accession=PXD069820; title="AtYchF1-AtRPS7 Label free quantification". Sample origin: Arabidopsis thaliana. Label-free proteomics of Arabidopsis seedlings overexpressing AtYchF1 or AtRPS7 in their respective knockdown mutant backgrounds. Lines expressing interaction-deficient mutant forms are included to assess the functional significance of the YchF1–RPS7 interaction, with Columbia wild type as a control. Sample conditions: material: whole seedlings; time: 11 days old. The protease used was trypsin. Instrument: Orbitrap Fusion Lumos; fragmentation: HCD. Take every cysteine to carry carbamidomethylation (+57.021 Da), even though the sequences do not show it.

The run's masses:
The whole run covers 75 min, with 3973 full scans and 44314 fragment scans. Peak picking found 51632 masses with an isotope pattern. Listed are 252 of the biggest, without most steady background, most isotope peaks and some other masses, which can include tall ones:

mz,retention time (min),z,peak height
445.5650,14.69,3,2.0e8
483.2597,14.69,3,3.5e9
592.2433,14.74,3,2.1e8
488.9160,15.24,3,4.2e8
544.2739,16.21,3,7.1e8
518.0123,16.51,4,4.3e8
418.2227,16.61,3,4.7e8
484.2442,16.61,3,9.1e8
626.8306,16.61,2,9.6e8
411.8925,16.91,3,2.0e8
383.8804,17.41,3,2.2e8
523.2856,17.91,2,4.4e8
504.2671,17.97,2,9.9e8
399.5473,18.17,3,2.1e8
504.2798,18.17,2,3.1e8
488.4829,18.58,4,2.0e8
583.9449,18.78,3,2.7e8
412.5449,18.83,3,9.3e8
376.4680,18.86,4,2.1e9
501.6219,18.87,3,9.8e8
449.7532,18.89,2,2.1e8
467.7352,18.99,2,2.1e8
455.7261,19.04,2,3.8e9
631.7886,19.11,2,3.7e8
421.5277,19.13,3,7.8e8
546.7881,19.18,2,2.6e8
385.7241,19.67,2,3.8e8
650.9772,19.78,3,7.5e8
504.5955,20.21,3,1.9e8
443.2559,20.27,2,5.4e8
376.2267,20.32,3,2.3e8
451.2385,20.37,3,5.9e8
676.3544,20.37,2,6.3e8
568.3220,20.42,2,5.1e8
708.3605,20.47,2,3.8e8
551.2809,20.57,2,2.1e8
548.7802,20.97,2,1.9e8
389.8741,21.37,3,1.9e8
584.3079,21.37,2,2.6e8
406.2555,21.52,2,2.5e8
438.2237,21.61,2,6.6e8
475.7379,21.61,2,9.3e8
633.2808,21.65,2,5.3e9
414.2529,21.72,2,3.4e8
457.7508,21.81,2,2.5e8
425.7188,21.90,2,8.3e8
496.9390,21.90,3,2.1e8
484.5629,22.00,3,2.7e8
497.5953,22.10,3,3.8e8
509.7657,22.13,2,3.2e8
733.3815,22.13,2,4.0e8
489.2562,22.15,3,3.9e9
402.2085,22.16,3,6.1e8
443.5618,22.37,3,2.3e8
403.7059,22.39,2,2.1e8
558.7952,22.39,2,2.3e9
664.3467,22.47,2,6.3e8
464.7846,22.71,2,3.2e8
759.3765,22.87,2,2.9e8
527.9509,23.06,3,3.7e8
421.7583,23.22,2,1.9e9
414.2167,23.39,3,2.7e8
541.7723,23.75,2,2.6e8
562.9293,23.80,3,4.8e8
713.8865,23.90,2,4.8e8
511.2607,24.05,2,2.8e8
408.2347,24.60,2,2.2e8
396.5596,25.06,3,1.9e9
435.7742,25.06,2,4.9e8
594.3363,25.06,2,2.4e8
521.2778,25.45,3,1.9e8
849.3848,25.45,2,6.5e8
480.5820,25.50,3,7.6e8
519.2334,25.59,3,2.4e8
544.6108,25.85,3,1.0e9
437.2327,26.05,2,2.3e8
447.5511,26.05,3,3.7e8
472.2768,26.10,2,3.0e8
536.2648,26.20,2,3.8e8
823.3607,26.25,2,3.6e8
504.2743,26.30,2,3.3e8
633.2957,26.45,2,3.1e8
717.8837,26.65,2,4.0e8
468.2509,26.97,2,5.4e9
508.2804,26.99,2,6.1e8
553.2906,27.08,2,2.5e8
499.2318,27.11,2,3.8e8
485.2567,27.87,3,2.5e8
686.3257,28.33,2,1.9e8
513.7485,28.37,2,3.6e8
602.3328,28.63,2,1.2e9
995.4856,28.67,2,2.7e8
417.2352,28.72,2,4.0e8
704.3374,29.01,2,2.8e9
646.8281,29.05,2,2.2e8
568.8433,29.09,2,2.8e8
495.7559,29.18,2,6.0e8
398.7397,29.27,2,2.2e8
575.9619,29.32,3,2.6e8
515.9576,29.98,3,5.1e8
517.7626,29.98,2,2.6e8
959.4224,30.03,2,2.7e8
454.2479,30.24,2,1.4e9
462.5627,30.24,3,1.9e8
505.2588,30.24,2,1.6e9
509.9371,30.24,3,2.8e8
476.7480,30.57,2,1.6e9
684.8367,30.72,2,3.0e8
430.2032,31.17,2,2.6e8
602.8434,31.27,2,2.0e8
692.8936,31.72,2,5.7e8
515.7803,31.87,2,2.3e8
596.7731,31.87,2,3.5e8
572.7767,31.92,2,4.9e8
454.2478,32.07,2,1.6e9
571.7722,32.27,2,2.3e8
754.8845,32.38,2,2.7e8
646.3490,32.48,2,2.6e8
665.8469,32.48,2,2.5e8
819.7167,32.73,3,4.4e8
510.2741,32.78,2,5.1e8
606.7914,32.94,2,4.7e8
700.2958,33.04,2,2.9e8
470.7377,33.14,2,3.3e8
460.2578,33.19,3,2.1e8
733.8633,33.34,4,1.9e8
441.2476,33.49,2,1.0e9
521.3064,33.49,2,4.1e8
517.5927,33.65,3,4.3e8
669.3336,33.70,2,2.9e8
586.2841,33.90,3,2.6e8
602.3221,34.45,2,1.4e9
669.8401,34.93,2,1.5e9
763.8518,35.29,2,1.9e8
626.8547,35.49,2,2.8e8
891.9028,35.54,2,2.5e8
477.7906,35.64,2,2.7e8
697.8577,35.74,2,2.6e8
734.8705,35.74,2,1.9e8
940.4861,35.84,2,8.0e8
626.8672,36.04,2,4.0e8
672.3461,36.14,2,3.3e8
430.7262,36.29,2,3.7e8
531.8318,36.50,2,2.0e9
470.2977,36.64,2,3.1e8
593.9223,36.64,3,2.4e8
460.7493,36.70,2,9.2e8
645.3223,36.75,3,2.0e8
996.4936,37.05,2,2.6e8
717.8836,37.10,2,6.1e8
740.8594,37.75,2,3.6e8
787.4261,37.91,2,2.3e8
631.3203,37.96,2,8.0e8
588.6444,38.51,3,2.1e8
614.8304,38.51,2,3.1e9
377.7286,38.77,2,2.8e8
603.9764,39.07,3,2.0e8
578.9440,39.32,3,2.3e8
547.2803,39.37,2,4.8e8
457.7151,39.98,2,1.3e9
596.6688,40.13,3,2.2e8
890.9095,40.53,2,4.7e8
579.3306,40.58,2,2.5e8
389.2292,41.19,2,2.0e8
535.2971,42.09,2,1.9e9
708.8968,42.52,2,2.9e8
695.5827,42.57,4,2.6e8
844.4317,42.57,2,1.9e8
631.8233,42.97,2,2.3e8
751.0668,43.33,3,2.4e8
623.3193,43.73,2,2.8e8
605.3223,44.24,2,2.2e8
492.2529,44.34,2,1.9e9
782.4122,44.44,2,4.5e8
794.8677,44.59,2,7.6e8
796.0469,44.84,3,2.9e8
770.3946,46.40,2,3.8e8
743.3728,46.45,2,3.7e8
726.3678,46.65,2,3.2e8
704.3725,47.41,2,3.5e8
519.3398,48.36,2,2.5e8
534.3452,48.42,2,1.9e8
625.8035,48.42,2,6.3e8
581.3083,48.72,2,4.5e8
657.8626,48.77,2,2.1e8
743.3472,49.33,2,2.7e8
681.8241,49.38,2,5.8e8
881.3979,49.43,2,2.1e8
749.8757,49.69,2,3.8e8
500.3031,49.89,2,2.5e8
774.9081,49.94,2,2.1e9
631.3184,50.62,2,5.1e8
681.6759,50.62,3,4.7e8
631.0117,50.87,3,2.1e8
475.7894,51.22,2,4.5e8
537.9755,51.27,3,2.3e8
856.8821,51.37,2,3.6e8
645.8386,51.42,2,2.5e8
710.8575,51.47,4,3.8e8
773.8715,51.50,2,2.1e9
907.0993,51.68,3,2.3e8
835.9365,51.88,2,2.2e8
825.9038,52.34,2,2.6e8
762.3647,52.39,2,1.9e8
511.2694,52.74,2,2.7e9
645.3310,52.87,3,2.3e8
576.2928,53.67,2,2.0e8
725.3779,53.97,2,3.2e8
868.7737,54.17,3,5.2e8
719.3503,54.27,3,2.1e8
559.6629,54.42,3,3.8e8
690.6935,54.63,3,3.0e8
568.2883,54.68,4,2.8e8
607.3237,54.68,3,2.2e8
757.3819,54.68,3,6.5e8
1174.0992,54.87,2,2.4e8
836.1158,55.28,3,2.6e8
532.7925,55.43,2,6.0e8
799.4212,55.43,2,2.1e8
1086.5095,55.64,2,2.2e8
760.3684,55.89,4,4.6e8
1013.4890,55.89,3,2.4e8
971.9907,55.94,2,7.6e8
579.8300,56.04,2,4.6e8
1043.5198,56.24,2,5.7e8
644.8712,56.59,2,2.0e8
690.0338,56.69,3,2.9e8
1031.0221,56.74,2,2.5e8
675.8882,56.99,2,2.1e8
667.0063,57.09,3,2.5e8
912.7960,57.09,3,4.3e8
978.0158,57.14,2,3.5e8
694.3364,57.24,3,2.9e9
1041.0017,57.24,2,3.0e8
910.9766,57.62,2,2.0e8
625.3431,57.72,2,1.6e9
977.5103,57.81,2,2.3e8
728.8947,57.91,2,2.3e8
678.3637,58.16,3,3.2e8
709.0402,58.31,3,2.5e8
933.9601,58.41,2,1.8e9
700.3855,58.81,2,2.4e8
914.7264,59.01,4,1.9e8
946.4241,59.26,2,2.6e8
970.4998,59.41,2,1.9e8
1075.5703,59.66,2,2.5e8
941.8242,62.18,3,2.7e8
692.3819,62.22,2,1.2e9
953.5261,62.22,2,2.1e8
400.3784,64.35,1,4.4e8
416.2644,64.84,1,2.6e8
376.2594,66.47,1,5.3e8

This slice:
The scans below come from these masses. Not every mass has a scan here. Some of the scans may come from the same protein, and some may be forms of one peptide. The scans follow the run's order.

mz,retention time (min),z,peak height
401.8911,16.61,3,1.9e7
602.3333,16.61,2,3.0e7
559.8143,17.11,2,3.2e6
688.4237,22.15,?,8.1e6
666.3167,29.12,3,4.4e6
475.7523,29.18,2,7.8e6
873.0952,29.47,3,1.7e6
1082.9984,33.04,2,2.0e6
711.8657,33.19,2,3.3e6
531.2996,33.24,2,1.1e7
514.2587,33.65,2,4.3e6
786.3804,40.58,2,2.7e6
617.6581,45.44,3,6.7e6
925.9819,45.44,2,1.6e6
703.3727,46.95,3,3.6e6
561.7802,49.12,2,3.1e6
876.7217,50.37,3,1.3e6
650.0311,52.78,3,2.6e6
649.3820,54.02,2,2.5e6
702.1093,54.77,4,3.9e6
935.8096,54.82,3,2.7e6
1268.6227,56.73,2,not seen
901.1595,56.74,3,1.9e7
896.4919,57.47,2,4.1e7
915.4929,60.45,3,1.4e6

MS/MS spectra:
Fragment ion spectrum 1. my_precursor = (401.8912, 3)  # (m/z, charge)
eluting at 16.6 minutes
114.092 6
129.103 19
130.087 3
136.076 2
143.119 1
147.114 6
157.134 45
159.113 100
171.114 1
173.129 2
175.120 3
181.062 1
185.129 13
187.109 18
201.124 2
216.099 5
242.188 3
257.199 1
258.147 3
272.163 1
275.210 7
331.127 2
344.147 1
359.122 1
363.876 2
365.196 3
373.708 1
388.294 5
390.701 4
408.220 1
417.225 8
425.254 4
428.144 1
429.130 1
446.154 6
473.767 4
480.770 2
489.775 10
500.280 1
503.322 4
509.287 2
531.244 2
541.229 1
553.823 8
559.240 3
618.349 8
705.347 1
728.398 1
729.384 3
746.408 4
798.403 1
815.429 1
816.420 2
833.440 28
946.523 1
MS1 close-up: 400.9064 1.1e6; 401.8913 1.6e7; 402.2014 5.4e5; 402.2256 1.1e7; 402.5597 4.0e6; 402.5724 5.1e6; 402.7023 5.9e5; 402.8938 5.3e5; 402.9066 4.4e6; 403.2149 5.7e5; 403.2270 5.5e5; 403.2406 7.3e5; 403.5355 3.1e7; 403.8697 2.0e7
First choice: SVALSQDDLKK
Assignment confidence: very strong, 99%
Close rivals: nothing close
Source protein: Probable ribose-5-phosphate isomerase 3, chloroplastic (RPI3, Q9S726)
Peak assignments:
- y1-H2O, 129.103
- y1-NH3, 130.087
- int(VA-CO), 143.119
- y1, 147.114
- int(AL-CO), 157.134
- a2, 159.113
- int(VA), 171.114
- int(LS-CO), 173.129
- int(AL), 185.129
- b2, 187.109
- int(LS), 201.124
- int(SQ), 216.099
- int(LK), 242.188
- y2-H2O, 257.199
- b3, 258.147
- int(ALS), 272.163
- y2, 275.210
- int(SQD), 331.127
- int(DDL), 344.147
- int(QDD), 359.122
- y6-NH3++, 365.196
- y6++, 373.708
- y3, 388.294
- y7-H2O++, 408.220
- y7++, 417.225
- int(SQDD), 446.154
- y8++, 473.767
- y9-H2O++, 500.280
- y4, 503.322
- y9++, 509.287
- y5, 618.349
- y6-H2O, 728.398
- y6-NH3, 729.384
- y6, 746.408
- y7-H2O, 815.429
- y7-NH3, 816.420
- y7, 833.440
- y8, 946.523

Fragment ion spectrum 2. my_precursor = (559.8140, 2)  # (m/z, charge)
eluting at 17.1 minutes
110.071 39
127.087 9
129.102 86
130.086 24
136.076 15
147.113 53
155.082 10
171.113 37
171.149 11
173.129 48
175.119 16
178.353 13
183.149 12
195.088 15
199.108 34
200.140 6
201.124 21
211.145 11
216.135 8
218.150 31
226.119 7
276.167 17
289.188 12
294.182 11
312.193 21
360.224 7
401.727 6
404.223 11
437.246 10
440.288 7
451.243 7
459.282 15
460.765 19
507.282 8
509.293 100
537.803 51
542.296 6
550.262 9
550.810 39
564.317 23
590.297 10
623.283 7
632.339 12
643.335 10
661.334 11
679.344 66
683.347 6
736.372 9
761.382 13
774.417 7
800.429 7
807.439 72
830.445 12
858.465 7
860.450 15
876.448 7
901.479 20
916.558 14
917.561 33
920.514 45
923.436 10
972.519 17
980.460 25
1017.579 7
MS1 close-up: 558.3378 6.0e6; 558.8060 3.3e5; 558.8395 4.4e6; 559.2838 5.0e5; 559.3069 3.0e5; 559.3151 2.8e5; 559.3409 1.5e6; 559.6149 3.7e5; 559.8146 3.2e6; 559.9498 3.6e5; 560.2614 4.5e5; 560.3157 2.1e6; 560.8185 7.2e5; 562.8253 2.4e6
First choice: TPLKDGFAAAK
Assignment confidence: very strong, 99%
Close rivals: nothing close
Source protein: Probable ribose-5-phosphate isomerase 3, chloroplastic (RPI3, Q9S726)
Peak assignments:
- y1-H2O, 129.102
- y1-NH3, 130.086
- y1, 147.113
- a2, 171.113
- int(PL-CO), 183.149
- b2, 199.108
- y2-H2O, 200.140
- y2-NH3, 201.124
- int(PL), 211.145
- y2, 218.150
- y3, 289.188
- b3-H2O, 294.182
- b3, 312.193
- y4, 360.224
- y8++, 404.223
- b4, 440.288
- b9++, 451.243
- y9++, 460.765
- y10++, 509.293
- precursor-H2O++, 550.810
- y6, 564.317
- y7-H2O, 661.334
- y7, 679.344
- y8, 807.439
- b8, 830.445
- b9, 901.479
- y9, 920.514
- b10, 972.519
- y10, 1017.579

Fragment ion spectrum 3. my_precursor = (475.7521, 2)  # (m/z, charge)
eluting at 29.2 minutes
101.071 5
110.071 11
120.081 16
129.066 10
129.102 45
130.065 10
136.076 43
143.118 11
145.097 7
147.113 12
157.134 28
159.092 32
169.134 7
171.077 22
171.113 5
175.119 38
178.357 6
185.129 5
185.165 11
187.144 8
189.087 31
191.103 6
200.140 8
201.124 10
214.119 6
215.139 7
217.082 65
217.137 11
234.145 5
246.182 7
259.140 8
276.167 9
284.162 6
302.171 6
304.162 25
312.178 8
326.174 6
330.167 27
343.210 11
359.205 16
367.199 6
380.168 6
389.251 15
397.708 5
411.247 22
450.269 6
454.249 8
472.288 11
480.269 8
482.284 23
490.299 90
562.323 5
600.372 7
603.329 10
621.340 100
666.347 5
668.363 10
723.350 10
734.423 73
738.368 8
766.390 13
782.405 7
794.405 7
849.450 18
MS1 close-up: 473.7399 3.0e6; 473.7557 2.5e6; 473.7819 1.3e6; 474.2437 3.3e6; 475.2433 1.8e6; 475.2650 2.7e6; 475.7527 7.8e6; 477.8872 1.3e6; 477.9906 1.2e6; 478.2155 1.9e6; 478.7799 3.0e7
First choice: TDLMTITR
Assignment confidence: very strong, 99%
Close rivals: nothing close
Source protein: Fructose-1,6-bisphosphatase, cytosolic (CYFBP, Q9MA79)
Peak assignments:
- y1, 175.119
- int(TI-CO), 187.144
- a2, 189.087
- int(TI), 215.139
- b2, 217.082
- y2-NH3, 259.140
- y2, 276.167
- a3, 302.171
- b3, 330.167
- y6-NH3++, 359.205
- y3, 389.251
- y4-H2O, 472.288
- y4, 490.299
- y5-H2O, 603.329
- y5, 621.340
- y6, 734.423
- y7, 849.450
Apparently also in the isolation window: ALKDTLNWAVHR, 3+, precursor 475.27. Ions: b2 185.129, y2 312.178, y3 411.247, y4 482.284, y5 668.363, y6 782.405

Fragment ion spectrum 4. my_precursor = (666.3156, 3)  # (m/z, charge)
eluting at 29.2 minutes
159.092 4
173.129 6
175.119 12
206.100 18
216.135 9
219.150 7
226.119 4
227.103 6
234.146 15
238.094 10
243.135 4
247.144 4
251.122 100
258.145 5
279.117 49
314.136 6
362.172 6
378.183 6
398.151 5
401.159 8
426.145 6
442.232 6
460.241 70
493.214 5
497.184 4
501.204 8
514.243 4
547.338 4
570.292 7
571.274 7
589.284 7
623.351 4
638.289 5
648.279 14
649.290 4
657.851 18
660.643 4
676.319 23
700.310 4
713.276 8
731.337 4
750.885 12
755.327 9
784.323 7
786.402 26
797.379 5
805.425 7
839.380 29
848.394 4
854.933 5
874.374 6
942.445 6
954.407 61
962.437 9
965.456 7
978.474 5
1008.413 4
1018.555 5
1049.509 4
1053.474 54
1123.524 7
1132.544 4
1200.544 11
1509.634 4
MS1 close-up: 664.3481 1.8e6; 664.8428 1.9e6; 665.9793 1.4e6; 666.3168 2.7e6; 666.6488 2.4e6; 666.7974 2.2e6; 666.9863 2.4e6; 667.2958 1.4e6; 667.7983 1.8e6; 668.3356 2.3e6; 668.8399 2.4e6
First choice: (ac)-MDHAADAHRTDLMTITR
Assignment confidence: strong, 90%
Close rivals: nothing close
Source protein: Fructose-1,6-bisphosphatase, cytosolic (CYFBP, Q9MA79)
Peak assignments:
- y1, 175.119
- a3, 398.151
- b3, 426.145
- b4, 497.184
- y15+++, 570.292
- y11++, 657.851
- precursor-NH3+++, 660.643
- y13++, 750.885
- y14++, 786.402
- y15++, 854.933

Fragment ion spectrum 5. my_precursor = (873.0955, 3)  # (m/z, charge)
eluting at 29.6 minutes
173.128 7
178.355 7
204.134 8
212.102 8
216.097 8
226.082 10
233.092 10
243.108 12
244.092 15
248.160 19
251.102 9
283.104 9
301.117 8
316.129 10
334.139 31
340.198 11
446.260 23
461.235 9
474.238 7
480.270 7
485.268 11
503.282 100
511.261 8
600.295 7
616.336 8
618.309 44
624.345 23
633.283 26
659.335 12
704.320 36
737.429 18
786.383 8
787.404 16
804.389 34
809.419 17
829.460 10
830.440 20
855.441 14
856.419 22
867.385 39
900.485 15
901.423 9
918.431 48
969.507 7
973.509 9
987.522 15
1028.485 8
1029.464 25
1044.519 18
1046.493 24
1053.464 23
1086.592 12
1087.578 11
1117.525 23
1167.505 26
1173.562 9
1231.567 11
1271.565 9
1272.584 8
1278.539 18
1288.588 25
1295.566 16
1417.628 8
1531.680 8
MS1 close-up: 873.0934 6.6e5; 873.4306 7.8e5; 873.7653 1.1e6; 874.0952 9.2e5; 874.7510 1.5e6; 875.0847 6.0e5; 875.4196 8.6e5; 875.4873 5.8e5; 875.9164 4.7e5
First choice: IPNKGNIYSVNEGNAQNWDGPTTK
Assignment confidence: very strong, 99%
Close rivals: nothing close
Source protein: Fructose-1,6-bisphosphatase, cytosolic (CYFBP, Q9MA79)
Peak assignments:
- int(PN), 212.102
- int(NE-CO), 216.097
- int(NE-H2O), 226.082
- int(YS-H2O), 233.092
- int(QN), 243.108
- int(NE), 244.092
- y2, 248.160
- int(YS), 251.102
- int(PNK), 340.198
- y4, 446.260
- y5-H2O, 485.268
- y5, 503.282
- int(PNKGN), 511.261
- y6-H2O, 600.295
- y6, 618.309
- b6, 624.345
- b7, 737.429
- y7, 804.389
- b8, 900.485
- y8, 918.431
- b9-H2O, 969.507
- b9, 987.522
- y9-H2O, 1028.485
- y9-NH3, 1029.464
- y9, 1046.493
- b10, 1086.592
- y10, 1117.525
- y11, 1231.567
- y12-NH3, 1271.565
- y12, 1288.588
- y13, 1417.628
- y14, 1531.680

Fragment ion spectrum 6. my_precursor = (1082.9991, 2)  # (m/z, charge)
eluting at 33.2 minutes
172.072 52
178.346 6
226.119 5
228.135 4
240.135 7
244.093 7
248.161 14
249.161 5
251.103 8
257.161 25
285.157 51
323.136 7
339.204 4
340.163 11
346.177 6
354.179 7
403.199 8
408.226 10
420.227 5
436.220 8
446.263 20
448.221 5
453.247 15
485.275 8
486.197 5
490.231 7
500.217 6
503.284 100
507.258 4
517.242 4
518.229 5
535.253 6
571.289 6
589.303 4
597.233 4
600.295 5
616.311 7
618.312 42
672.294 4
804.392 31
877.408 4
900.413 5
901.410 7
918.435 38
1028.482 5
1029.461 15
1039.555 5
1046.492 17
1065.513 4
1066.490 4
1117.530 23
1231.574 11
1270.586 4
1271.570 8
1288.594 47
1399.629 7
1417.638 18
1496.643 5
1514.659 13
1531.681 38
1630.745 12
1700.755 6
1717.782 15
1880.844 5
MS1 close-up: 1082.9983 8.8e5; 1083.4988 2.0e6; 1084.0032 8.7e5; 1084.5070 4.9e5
Against scan 5, this peptide measures about 452.28 Da lighter. Shared peaks include that scan's y7, y8, y9, y10, y11, y12, y13 and y14. Shifted by that mass: that scan's b7 to 285.157 (b3 here), b9 to 535.253 (b5 here).
First choice: GNIYSVNEGNAQNWDGPTTK
Assignment confidence: very strong, 99%
Close rivals: nothing close
Source protein: Fructose-1,6-bisphosphatase, cytosolic (CYFBP, Q9MA79)
Peak assignments:
- b2, 172.072
- int(NI), 228.135
- int(NE), 244.093
- y2, 248.161
- int(YS), 251.103
- a3, 257.161
- b3, 285.157
- a4, 420.227
- y4, 446.263
- b4, 448.221
- y5-H2O, 485.275
- y5, 503.284
- a5, 507.258
- b5-H2O, 517.242
- b5-NH3, 518.229
- b5, 535.253
- y6-H2O, 600.295
- b6-H2O, 616.311
- y6, 618.312
- y7, 804.392
- b8, 877.408
- y8-NH3, 901.410
- y8, 918.435
- y9-H2O, 1028.482
- y9-NH3, 1029.461
- y9, 1046.492
- y10, 1117.530
- y11, 1231.574
- y12-H2O, 1270.586
- y12-NH3, 1271.570
- y12, 1288.594
- y13-H2O, 1399.629
- y13, 1417.638
- y14-NH3, 1514.659
- y14, 1531.681
- y15, 1630.745
- y16-NH3, 1700.755
- y16, 1717.782
- y17, 1880.844

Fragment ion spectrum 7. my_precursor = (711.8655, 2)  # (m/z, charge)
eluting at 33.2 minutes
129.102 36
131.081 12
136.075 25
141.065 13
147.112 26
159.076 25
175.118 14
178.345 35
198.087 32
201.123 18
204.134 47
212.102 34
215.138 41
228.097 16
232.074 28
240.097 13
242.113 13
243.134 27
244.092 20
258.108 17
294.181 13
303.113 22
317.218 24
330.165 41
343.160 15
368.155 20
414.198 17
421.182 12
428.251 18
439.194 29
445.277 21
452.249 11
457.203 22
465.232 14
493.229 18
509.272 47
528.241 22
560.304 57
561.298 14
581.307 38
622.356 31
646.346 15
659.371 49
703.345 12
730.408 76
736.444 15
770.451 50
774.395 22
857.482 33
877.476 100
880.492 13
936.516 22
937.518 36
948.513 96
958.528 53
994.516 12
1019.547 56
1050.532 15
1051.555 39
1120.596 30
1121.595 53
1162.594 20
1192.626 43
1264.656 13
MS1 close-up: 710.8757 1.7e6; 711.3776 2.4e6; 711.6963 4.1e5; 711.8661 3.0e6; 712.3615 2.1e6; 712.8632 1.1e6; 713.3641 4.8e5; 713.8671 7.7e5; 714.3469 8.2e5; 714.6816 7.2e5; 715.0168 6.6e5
First choice: GTGSTAAFAVDQIGK
Assignment confidence: very strong, 99%
Close rivals: nothing close
Source protein: Probable ribose-5-phosphate isomerase 3, chloroplastic (RPI3, Q9S726)
Peak assignments:
- y1-H2O, 129.102
- a2, 131.081
- b2-H2O, 141.065
- y1, 147.112
- b2, 159.076
- b3-H2O, 198.087
- y2, 204.134
- int(DQ), 244.092
- y3, 317.218
- int(VDQ), 343.160
- int(AVDQ), 414.198
- y4-NH3, 428.251
- y4, 445.277
- b6-H2O, 457.203
- b7-H2O, 528.241
- y5, 560.304
- y6, 659.371
- precursor-NH3++, 703.345
- y7, 730.408
- y8, 877.476
- y9, 948.513
- y10, 1019.547
- y11, 1120.596
- y13, 1264.656

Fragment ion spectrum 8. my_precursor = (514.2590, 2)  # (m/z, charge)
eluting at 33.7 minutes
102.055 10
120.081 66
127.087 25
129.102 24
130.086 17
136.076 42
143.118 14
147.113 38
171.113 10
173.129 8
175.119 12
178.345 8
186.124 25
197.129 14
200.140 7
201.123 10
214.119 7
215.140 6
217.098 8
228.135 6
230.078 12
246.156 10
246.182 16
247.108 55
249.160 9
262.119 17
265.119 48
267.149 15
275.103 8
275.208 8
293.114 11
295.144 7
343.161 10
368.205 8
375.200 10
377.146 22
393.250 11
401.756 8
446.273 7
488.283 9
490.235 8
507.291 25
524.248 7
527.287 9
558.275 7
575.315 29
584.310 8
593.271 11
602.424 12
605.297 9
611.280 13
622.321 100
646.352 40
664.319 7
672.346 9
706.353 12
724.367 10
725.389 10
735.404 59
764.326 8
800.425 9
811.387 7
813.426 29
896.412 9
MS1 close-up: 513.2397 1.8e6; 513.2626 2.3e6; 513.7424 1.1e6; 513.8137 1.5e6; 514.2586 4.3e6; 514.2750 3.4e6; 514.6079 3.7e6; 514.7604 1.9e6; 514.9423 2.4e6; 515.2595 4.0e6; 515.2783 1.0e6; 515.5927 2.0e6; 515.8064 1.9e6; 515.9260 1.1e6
First choice: EYIDNFVK
Assignment confidence: very strong, 99%
Close rivals: nothing close
Source protein: Acireductone dioxygenase 3 (ARD3, Q8W108)
Peak assignments:
- a1, 102.055
- immonium F, 120.081
- y1-H2O, 129.102
- y1-NH3, 130.086
- immonium Y, 136.076
- y1, 147.113
- int(DN), 230.078
- y2, 246.182
- int(NF), 262.119
- a2, 265.119
- b2-H2O, 275.103
- b2, 293.114
- int(IDN), 343.161
- y6++, 368.205
- int(DNF), 377.146
- y3, 393.250
- y4, 507.291
- y5-NH3, 605.297
- y5, 622.321
- y6, 735.404
- b6-H2O, 764.326

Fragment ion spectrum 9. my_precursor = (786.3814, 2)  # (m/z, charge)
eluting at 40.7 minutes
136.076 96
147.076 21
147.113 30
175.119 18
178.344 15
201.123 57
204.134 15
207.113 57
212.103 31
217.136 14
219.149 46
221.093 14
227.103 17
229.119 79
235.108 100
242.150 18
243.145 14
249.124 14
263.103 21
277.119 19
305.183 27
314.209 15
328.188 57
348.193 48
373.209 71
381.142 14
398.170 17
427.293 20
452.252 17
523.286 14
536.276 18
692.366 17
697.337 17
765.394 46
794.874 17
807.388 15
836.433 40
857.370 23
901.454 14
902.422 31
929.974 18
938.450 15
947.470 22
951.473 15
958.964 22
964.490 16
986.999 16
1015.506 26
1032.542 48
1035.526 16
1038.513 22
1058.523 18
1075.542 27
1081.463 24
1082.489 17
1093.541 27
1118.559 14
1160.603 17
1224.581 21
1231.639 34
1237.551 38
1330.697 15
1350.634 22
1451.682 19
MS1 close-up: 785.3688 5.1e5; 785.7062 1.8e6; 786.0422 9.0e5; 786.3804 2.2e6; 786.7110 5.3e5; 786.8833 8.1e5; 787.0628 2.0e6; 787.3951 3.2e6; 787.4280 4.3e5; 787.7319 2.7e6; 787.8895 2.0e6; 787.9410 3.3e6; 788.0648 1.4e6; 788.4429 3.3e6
First choice: SFLMEQAGGQAFTGK
Assignment confidence: very strong, 99%
Close rivals: nothing close
Source protein: Fructose-1,6-bisphosphatase, cytosolic (CYFBP, Q9MA79)
Peak assignments:
- y1, 147.113
- y2, 204.134
- a2, 207.113
- b2, 235.108
- y3, 305.183
- b3, 348.193
- y4, 452.252
- y5, 523.286
- y8, 765.394
- y9, 836.433
- y10-NH3, 947.470
- y10, 964.490
- y11, 1093.541
- y12, 1224.581
- b13-H2O, 1350.634

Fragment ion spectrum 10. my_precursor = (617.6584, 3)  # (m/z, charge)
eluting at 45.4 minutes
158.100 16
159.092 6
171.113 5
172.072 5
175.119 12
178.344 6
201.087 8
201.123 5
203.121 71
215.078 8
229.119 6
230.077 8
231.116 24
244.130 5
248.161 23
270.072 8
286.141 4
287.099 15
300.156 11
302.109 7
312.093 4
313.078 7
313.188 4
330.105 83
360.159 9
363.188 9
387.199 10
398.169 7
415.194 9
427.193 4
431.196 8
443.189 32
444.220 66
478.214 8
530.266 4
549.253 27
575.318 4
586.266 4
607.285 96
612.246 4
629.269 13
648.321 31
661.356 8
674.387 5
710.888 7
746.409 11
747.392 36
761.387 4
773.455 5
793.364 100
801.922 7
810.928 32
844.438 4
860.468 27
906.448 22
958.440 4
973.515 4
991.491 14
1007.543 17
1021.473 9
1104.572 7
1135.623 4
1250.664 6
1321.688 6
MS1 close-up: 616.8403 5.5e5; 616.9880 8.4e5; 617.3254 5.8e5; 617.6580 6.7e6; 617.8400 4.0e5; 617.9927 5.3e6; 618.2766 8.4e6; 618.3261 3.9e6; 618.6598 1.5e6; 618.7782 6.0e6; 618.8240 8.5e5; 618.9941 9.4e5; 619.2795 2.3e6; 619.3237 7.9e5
First choice: MVEAVADKFIVVADDTK
Assignment confidence: very strong, 99%
Close rivals: nothing close
Source protein: Probable ribose-5-phosphate isomerase 3, chloroplastic (RPI3, Q9S726)
Peak assignments:
- a2, 203.121
- b2, 231.116
- y2, 248.161
- int(VAD), 286.141
- int(VEA), 300.156
- b3, 360.159
- y3, 363.188
- b4, 431.196
- y4, 478.214
- b5, 530.266
- y5, 549.253
- y6, 648.321
- y12++, 661.356
- y13++, 710.888
- y14++, 746.409
- y7, 747.392
- y15-H2O++, 801.922
- y15++, 810.928
- y8, 860.468
- b9, 991.491
- y9, 1007.543
- b10, 1104.572
- y11, 1250.664

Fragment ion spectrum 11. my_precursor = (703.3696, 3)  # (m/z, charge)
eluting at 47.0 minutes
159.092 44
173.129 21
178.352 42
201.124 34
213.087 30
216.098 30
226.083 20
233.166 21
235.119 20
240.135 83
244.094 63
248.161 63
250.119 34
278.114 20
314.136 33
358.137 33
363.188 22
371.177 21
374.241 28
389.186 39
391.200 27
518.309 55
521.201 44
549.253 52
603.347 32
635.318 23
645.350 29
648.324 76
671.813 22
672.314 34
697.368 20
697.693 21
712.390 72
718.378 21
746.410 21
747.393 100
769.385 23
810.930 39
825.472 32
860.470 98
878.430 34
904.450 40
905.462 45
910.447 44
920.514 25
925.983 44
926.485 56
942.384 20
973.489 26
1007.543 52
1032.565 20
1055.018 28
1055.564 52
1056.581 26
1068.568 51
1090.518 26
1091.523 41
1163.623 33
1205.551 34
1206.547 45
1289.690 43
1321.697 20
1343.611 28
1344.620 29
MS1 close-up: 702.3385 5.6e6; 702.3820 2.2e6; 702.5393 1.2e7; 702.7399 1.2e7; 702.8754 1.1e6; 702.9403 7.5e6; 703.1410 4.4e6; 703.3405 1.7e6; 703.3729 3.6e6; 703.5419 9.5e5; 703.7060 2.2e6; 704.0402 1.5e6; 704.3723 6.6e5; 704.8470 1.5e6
Compared with scan 10, this peptide measures about 257.13 Da heavier. Shared peaks include scan 10's y3, y5, y6, y7, y8, y9, y14++ and y15++.
First choice: EKMVEAVADKFIVVADDTK
Assignment confidence: very strong, 99%
Close rivals: nothing close
Source protein: Probable ribose-5-phosphate isomerase 3, chloroplastic (RPI3, Q9S726)
Peak assignments:
- b2-H2O, 240.135
- y2, 248.161
- y3, 363.188
- b3-H2O, 371.177
- b3, 389.186
- int(DKF), 391.200
- y5, 549.253
- y6, 648.324
- precursor-H2O+++, 697.368
- precursor-NH3+++, 697.693
- y14++, 746.410
- y7, 747.393
- y15++, 810.930
- y8, 860.470
- y17++, 925.983
- y17++ isotope, 926.485
- y9, 1007.543
- y12, 1321.697
Apparently also in the isolation window: NENYLFPDTIGHHIQSVTVHDGEWDTQGGIK, 5+, precursor 702.34. Ions: b2 244.094, b3 358.137, y4 374.241, b4 521.201, y6 603.347, y7 718.378, y8 904.450, y10 1090.518, y11 1205.551

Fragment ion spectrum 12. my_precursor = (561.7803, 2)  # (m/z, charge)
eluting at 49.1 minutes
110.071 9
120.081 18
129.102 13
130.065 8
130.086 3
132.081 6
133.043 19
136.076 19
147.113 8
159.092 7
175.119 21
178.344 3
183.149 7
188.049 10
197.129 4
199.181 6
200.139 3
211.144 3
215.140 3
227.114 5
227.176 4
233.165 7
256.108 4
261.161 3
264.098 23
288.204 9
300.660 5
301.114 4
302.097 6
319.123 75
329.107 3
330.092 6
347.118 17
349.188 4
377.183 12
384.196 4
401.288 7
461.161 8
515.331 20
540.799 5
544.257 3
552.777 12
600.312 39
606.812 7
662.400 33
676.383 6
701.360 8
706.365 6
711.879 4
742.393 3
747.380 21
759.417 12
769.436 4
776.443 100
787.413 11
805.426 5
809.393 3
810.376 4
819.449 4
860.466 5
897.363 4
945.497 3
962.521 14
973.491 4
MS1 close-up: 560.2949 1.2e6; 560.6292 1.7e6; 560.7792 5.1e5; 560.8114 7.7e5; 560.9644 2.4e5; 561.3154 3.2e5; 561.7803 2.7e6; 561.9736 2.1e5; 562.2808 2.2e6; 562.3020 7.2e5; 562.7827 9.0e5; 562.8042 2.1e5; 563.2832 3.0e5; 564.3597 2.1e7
First choice: CWNFNLIR
Assignment confidence: very strong, 99%
Close rivals: nothing close
Source protein: Probable ribose-5-phosphate isomerase 3, chloroplastic (RPI3, Q9S726)
Peak assignments:
- immonium F, 120.081
- a1, 133.043
- immonium W, 159.092
- y1, 175.119
- int(LI-CO), 199.181
- int(LI), 227.176
- y2, 288.204
- a2, 319.123
- b2-H2O, 329.107
- b2, 347.118
- y3, 401.288
- b3, 461.161
- y4, 515.331
- precursor-H2O++, 552.777
- y5, 662.400
- y6-NH3, 759.417
- y6, 776.443
- y7-NH3, 945.497
- y7, 962.521

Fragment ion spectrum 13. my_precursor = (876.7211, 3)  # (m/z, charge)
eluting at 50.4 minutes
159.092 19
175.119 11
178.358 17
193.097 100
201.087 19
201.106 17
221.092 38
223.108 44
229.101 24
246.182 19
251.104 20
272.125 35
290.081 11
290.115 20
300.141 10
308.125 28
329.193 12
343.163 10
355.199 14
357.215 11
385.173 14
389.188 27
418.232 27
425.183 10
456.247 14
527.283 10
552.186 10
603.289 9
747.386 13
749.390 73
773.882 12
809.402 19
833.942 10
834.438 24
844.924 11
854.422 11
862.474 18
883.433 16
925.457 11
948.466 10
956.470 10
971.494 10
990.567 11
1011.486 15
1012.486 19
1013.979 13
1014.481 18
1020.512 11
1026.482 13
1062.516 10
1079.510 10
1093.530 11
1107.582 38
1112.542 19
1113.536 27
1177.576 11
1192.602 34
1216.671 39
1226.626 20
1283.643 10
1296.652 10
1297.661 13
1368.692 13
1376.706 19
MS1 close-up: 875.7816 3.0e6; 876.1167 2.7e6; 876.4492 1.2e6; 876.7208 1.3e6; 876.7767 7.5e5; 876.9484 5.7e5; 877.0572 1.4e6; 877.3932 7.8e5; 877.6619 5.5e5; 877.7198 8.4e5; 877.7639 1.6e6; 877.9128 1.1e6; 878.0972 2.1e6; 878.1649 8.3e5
First choice: GYSYMDFCEVCPEKLPNYEVK
Assignment confidence: very strong, 99%
Close rivals: nothing close
Source protein: Acireductone dioxygenase 3 (ARD3, Q8W108) (or a close relative)
Peak assignments:
- a2, 193.097
- b2, 221.092
- y2, 246.182
- b3-H2O, 290.115
- b3, 308.125
- int(PEK), 355.199
- y3-H2O, 357.215
- y6, 749.390
- y7, 862.474
- y15++, 956.470
- y8, 990.567
- y16++, 1013.979
- y16++ isotope, 1014.481
- y17++, 1079.510
- y10, 1216.671
- y11, 1376.706
Apparently also in the isolation window: YRPASSYNSPFFTTNSGAPVWNNNSSMTVGPR, 4+, precursor 877.41. Ions: y1 175.119, y3 329.193, y7 747.386, y9 948.466, y10 1062.516

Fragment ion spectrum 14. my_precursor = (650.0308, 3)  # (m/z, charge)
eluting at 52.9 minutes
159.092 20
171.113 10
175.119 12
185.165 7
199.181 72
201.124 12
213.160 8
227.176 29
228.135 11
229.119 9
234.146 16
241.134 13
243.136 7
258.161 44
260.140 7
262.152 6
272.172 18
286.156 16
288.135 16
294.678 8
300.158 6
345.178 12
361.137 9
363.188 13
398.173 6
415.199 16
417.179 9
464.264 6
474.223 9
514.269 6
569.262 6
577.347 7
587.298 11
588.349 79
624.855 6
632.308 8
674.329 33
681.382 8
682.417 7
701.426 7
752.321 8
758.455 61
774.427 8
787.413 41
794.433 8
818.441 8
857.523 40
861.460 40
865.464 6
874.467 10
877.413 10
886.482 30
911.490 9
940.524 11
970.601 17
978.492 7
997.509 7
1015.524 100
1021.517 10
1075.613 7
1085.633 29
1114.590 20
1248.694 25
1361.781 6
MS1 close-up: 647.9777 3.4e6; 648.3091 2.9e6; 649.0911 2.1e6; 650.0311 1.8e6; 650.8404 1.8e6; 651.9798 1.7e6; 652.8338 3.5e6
First choice: LLSSGELYDIVGIPTSKR
Assignment confidence: very strong, 99%
Close rivals: nothing close
Source protein: Probable ribose-5-phosphate isomerase 3, chloroplastic (RPI3, Q9S726)
Peak assignments:
- int(GI), 171.113
- y1, 175.119
- int(IV-CO), 185.165
- a2, 199.181
- int(LS), 201.124
- int(IV), 213.160
- b2, 227.176
- int(DI), 229.119
- int(EL), 243.136
- y5++, 294.678
- int(GEL), 300.158
- int(LSSG), 345.178
- int(SSGE), 361.137
- y5, 588.349
- y11++, 624.855
- y6, 701.426
- y7, 758.455
- y14++, 774.427
- y8, 857.523
- y16++, 861.460
- y9, 970.601
- y10, 1085.633
- y11, 1248.694
- y12, 1361.781
Apparently also in the isolation window: WVEVISWEPR, 2+, precursor 650.84. Ions: y2 272.172, b2 286.156, b3 415.199, b4 514.269, y4 587.298, y5 674.329, y6 787.413, y7 886.482, y8 1015.524, y9 1114.590

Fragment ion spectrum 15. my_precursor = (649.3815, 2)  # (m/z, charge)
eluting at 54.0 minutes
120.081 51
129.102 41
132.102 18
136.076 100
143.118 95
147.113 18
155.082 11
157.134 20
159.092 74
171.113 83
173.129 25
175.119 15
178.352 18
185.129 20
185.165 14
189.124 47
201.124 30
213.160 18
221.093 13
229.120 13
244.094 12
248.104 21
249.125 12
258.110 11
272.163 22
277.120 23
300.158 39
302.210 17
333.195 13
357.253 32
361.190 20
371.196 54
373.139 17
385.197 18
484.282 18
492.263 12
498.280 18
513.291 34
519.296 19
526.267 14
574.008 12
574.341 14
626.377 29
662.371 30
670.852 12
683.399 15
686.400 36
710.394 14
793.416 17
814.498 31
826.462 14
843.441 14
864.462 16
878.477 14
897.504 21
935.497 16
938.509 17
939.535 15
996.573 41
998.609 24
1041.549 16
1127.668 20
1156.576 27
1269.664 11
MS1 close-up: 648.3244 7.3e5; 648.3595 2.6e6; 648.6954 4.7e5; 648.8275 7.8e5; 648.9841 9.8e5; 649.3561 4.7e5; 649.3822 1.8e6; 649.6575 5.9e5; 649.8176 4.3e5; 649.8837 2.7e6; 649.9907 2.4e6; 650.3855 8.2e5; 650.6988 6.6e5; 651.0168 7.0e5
First choice: AVEAIKPGMVLGL
Assignment confidence: very strong, 99%
Close rivals: nothing close
Source protein: Probable ribose-5-phosphate isomerase 3, chloroplastic (RPI3, Q9S726)
Peak assignments:
- y1, 132.102
- a2, 143.118
- b2, 171.113
- y2, 189.124
- a3, 272.163
- b3, 300.158
- y3, 302.210
- b4, 371.196
- b5, 484.282
- int(PGMVL), 498.280
- y7, 686.400
- y8, 814.498
- b9, 897.504
- b10, 996.573
- y10, 998.609
- y11, 1127.668

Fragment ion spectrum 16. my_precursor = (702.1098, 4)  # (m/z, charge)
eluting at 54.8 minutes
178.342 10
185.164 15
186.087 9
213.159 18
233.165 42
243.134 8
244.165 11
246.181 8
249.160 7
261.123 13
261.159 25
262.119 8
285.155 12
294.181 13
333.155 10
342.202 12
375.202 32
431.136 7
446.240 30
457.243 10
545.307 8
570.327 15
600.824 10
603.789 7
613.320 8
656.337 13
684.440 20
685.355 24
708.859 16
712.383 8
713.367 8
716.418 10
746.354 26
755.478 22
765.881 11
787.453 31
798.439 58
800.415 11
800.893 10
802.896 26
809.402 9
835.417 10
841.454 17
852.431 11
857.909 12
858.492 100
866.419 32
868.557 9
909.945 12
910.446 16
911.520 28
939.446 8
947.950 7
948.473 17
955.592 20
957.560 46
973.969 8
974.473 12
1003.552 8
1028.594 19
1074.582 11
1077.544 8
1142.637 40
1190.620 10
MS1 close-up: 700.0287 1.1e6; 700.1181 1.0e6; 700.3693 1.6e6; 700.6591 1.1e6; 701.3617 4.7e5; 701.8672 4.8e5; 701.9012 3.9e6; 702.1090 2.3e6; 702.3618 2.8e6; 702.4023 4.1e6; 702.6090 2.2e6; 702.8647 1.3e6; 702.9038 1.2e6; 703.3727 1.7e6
First choice: LRVDGDGKPYVTDNSNYIIDLYFK
Assignment confidence: very strong, 99%
Close rivals: nothing close
Source protein: Probable ribose-5-phosphate isomerase 3, chloroplastic (RPI3, Q9S726)
Peak assignments:
- y2, 294.181
- int(IID), 342.202
- y3, 457.243
- y4, 570.327
- b11++, 600.824
- b6, 656.337
- y5, 685.355
- b13++, 708.859
- b14++, 765.881
- y6, 798.439
- b15++, 809.402
- b8, 841.454
- b16-NH3++, 857.909
- b16++, 866.419
- y7, 911.520
- b17-NH3++, 939.446
- b17++, 947.950
- y16-NH3++, 974.473
- y8, 1074.582
Apparently also in the isolation window: LFNAVAAEDLIVK, 2+, precursor 701.90. Ions: y2 246.181, b2 261.159, b3 375.202, b4 446.240, b5 545.307, y6 716.418, y7 787.453, y8 858.492, y9 957.560, y10 1028.594, y11 1142.637

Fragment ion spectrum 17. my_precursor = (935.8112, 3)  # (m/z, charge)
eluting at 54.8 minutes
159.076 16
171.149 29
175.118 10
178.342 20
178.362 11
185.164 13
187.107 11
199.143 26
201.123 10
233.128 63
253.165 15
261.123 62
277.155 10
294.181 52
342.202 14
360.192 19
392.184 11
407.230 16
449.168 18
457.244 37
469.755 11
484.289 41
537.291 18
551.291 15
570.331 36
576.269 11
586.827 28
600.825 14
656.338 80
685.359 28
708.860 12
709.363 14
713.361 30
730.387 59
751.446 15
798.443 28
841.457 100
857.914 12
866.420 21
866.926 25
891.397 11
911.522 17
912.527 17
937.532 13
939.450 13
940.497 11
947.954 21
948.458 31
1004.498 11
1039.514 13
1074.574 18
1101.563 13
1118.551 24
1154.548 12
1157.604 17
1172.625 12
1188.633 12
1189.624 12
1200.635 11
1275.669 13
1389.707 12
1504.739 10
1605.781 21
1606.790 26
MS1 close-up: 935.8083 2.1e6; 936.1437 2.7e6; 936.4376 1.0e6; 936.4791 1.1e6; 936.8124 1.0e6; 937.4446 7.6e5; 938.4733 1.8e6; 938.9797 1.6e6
Same neutral mass as scan 16, in a different charge state and at about the same time. Recurring here: scan 16's b16++, b17++, y2, y3, y4, y5, y6 and y7.
First choice: LRVDGDGKPYVTDNSNYIIDLYFK
Assignment confidence: very strong, 99%
Close rivals: nothing close
Source protein: Probable ribose-5-phosphate isomerase 3, chloroplastic (RPI3, Q9S726)
Peak assignments:
- int(VT), 201.123
- int(PY-CO), 233.128
- b2-NH3, 253.165
- int(PY), 261.123
- y2-NH3, 277.155
- y2, 294.181
- int(IID), 342.202
- int(PYV), 360.192
- int(DLY), 392.184
- y3, 457.244
- b9++, 469.755
- b4, 484.289
- b10++, 551.291
- y4, 570.331
- int(PYVTD), 576.269
- b11++, 600.825
- b6, 656.338
- y5, 685.359
- b13++, 708.860
- b13++ isotope, 709.363
- b7, 713.361
- y6, 798.443
- b8, 841.457
- b16-NH3++, 857.914
- b16++, 866.420
- b16++ isotope, 866.926
- y7, 911.522
- y7 isotope, 912.527
- b17-NH3++, 939.450
- b17++, 947.954
- b17++ isotope, 948.458
- b18++, 1004.498
- b10, 1101.563
- b20++, 1118.551
- y9, 1188.633
- b11, 1200.635
- y10, 1275.669
- y11, 1389.707
- y12, 1504.739
- y13, 1605.781
- y13 isotope, 1606.790

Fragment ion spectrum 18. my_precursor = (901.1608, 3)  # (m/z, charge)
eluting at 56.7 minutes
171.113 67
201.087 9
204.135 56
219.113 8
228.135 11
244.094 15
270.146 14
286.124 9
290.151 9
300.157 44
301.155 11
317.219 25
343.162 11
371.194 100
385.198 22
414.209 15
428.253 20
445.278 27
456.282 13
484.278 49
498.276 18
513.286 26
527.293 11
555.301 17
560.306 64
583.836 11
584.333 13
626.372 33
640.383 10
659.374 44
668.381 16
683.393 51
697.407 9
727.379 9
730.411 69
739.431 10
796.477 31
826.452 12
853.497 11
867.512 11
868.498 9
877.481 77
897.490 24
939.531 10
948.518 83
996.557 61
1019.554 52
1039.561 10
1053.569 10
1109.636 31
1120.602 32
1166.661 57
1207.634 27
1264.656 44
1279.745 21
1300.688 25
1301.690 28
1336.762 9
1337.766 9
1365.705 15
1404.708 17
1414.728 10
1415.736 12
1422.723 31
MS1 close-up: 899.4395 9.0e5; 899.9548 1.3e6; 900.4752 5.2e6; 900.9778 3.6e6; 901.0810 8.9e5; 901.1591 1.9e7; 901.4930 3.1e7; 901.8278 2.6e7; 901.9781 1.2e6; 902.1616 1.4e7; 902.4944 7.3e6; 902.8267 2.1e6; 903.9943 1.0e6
Relative to scan 7, this peptide measures about 1278.74 Da heavier. The peaks in common include that scan's y5, y6, y7, y8, y9, y10, y11 and y13.
First choice: AVEAIKPGMVLGLGTGSTAAFAVDQIGK
Assignment confidence: very strong, 99%
Close rivals: nothing close
Source protein: Probable ribose-5-phosphate isomerase 3, chloroplastic (RPI3, Q9S726)
Peak assignments:
- b2, 171.113
- int(EA), 201.087
- y2, 204.135
- int(AF), 219.113
- int(GLG), 228.135
- int(DQ), 244.094
- int(PGM), 286.124
- int(AAF), 290.151
- b3, 300.157
- y3, 317.219
- int(VDQ), 343.162
- b4, 371.194
- y4-NH3, 428.253
- y4, 445.278
- a5, 456.282
- b5, 484.278
- int(PGMVL), 498.276
- int(PGMVLG), 555.301
- y5, 560.306
- b12++, 583.836
- b12++ isotope, 584.333
- b13++, 640.383
- y6, 659.374
- y7, 730.411
- y8, 877.481
- b9, 897.490
- y9, 948.518
- b10, 996.557
- y10, 1019.554
- b11, 1109.636
- y11, 1120.602
- b12, 1166.661
- y12, 1207.634
- y13, 1264.656
- b13, 1279.745
- b14, 1336.762
- b14 isotope, 1337.766
- y14, 1365.705
- y15-H2O, 1404.708
- y15, 1422.723

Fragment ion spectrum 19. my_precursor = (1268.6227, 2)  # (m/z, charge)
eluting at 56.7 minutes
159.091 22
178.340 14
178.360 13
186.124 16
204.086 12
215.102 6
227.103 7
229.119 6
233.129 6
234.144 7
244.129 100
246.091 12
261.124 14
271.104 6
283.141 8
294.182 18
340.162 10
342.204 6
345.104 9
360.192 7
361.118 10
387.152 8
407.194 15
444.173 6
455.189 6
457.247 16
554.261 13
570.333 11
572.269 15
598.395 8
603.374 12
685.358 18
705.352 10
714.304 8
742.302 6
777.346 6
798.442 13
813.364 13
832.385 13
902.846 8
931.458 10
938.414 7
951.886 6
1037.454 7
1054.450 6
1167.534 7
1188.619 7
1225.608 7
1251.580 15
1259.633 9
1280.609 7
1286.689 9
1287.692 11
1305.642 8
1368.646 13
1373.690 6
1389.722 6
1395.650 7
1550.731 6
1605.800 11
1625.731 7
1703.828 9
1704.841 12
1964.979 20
Relative to scan 16, this peptide measures about 269.18 Da lighter. Shared peaks include that scan's y2, y3, y4, y5 and y6. Shifted by that mass, divided by the ion's charge: that scan's b6 to 387.152 (b4 here), b8 to 572.269 (b6 here), b17++ to 813.364 (b15++ here).
First choice: VDGDGKPYVTDNSNYIIDLYFK
Assignment confidence: very strong, 99%
Close rivals: nothing close
Source protein: Probable ribose-5-phosphate isomerase 3, chloroplastic (RPI3, Q9S726)
Peak assignments:
- int(GK), 186.124
- b2, 215.102
- int(ID), 229.119
- int(PY-CO), 233.129
- a3, 244.129
- int(PY), 261.124
- y2, 294.182
- int(IID), 342.204
- int(DGDG), 345.104
- int(PYV), 360.192
- b4, 387.152
- b5, 444.173
- y3, 457.247
- b6-H2O, 554.261
- y4, 570.333
- b6, 572.269
- y5, 685.358
- y6, 798.442
- b15++, 813.364
- b8, 832.385
- b9, 931.458
- y9, 1188.619
- precursor-H2O++, 1259.633
- y11, 1389.722
- y13, 1605.800
- b15, 1625.731
- y14, 1704.841
- y16, 1964.979

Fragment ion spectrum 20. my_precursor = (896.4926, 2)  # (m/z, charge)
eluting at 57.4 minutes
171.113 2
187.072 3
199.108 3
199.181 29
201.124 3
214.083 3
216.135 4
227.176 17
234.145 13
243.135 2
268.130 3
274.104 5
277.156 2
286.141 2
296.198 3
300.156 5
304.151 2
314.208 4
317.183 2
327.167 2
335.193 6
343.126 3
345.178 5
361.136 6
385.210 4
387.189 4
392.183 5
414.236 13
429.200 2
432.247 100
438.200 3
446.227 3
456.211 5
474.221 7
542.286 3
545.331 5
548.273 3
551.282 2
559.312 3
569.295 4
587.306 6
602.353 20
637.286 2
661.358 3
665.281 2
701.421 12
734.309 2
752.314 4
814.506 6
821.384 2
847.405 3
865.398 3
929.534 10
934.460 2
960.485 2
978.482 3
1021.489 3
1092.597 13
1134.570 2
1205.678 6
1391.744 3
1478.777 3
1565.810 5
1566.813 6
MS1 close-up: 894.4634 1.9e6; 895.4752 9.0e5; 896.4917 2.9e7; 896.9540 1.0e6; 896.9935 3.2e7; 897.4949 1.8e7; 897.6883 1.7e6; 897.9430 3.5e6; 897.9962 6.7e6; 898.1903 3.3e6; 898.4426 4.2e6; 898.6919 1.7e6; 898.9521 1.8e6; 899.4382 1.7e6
Against scan 14, this peptide measures about 156.10 Da lighter. The peaks in common include scan 14's b2. Moved by the same mass: that scan's y5 to 432.247 (y4 here), y6 to 545.331 (y5 here), y7 to 602.353 (y6 here), y8 to 701.421 (y7 here), y9 to 814.506 (y8 here).
First choice: LLSSGELYDIVGIPTSK
Assignment confidence: very strong, 99%
Close rivals: nothing close
Source protein: Probable ribose-5-phosphate isomerase 3, chloroplastic (RPI3, Q9S726)
Peak assignments:
- int(GI), 171.113
- int(GE), 187.072
- int(PT), 199.108
- a2, 199.181
- int(LS), 201.124
- y2-H2O, 216.135
- b2, 227.176
- y2, 234.145
- int(EL), 243.135
- int(PTS-H2O), 268.130
- int(SGE), 274.104
- int(LY), 277.156
- int(PTS), 286.141
- b3-H2O, 296.198
- int(GEL), 300.156
- b3, 314.208
- y3-H2O, 317.183
- y3, 335.193
- int(LSSG), 345.178
- int(SSGE), 361.136
- int(DIVG), 385.210
- int(SGEL), 387.189
- int(LYD), 392.183
- y4-H2O, 414.236
- y4, 432.247
- y5, 545.331
- a6, 559.312
- b6-H2O, 569.295
- b6, 587.306
- y6, 602.353
- y7, 701.421
- y8, 814.506
- y9, 929.534
- b9, 978.482
- y10, 1092.597
- y11, 1205.678
- y13, 1391.744
- y14, 1478.777
- y15, 1565.810
- y15 isotope, 1566.813

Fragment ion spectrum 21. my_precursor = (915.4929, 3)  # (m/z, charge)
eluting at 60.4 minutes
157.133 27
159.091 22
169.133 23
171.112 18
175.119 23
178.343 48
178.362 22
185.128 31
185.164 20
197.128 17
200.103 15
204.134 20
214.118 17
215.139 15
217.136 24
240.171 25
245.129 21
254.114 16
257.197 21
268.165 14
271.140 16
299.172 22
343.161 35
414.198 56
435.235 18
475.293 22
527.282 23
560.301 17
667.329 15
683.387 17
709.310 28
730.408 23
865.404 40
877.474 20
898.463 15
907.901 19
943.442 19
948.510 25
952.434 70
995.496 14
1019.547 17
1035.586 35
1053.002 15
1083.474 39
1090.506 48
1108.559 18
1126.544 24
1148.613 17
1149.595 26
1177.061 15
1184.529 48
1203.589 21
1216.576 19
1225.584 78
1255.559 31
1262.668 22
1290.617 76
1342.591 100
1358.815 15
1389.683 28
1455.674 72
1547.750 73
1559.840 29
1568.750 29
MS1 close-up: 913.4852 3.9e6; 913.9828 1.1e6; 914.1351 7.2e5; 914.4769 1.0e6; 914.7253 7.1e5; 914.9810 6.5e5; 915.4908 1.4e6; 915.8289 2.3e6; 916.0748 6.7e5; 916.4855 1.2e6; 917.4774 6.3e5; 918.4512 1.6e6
First choice: (carb)-AVEAIKPGMVLGLGTGSTAAFAVDQIGK
Assignment confidence: weak, 40%
Close rivals: something else [weak, 60%]
Source protein: Probable ribose-5-phosphate isomerase 3, chloroplastic (RPI3, Q9S726), if the peptide is right
Peak assignments:
- y2, 204.134
- b2, 214.118
- b3, 343.161
- b4, 414.198
- b5, 527.282
- y5, 560.301
- y7, 730.408
- y8, 877.474
- y9, 948.510
- y10, 1019.547
- b26-NH3++, 1262.668

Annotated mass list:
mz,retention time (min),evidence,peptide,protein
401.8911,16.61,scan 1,SVALSQDDLKK,RPI3
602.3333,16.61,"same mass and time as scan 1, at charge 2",SVALSQDDLKK,RPI3
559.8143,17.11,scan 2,TPLKDGFAAAK,RPI3
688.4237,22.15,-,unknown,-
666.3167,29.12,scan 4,(ac)-MDHAADAHRTDLMTITR,CYFBP
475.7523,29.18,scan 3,TDLMTITR,CYFBP
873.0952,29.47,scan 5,IPNKGNIYSVNEGNAQNWDGPTTK,CYFBP
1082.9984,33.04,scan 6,GNIYSVNEGNAQNWDGPTTK,CYFBP
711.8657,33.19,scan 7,GTGSTAAFAVDQIGK,RPI3
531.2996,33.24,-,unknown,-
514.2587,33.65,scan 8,EYIDNFVK,ARD3
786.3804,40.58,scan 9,SFLMEQAGGQAFTGK,CYFBP
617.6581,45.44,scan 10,MVEAVADKFIVVADDTK,RPI3
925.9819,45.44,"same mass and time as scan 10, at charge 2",MVEAVADKFIVVADDTK,RPI3
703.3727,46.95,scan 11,EKMVEAVADKFIVVADDTK,RPI3
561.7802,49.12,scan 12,CWNFNLIR,RPI3
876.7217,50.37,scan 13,GYSYMDFCEVCPEKLPNYEVK,ARD3 (or a close relative)
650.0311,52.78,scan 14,LLSSGELYDIVGIPTSKR,RPI3
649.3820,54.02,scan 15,AVEAIKPGMVLGL,RPI3
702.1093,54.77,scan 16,LRVDGDGKPYVTDNSNYIIDLYFK,RPI3
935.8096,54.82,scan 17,LRVDGDGKPYVTDNSNYIIDLYFK,RPI3
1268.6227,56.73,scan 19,VDGDGKPYVTDNSNYIIDLYFK,RPI3
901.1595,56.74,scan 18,AVEAIKPGMVLGLGTGSTAAFAVDQIGK,RPI3
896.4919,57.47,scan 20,LLSSGELYDIVGIPTSK,RPI3
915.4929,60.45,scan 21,(carb)-AVEAIKPGMVLGLGTGSTAAFAVDQIGK (only a guess),"RPI3, if the peptide is right"

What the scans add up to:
- Scans 1, 2, 7, 10, 11, 12, 14, 15, 16, 17, 18, 19 and 20: 12 peptides of Probable ribose-5-phosphate isomerase 3, chloroplastic (RPI3, Q9S726). These scans cover residues 40-50, 56-101, 149-167, 187-194 and 208-242 of its 276 residues. Scan 21 may belong here too.
- Scans 3, 4, 5, 6 and 9: 5 peptides of Fructose-1,6-bisphosphatase, cytosolic (CYFBP, Q9MA79). These scans cover residues 1-17, 205-228 and 288-302 of its 341 residues.
- Scans 8 and 13: 2 peptides of Acireductone dioxygenase 3 (ARD3, Q8W108). These scans cover residues 71-91 and 181-188 of its 199 residues. 1 of the peptides could also come from a close relative.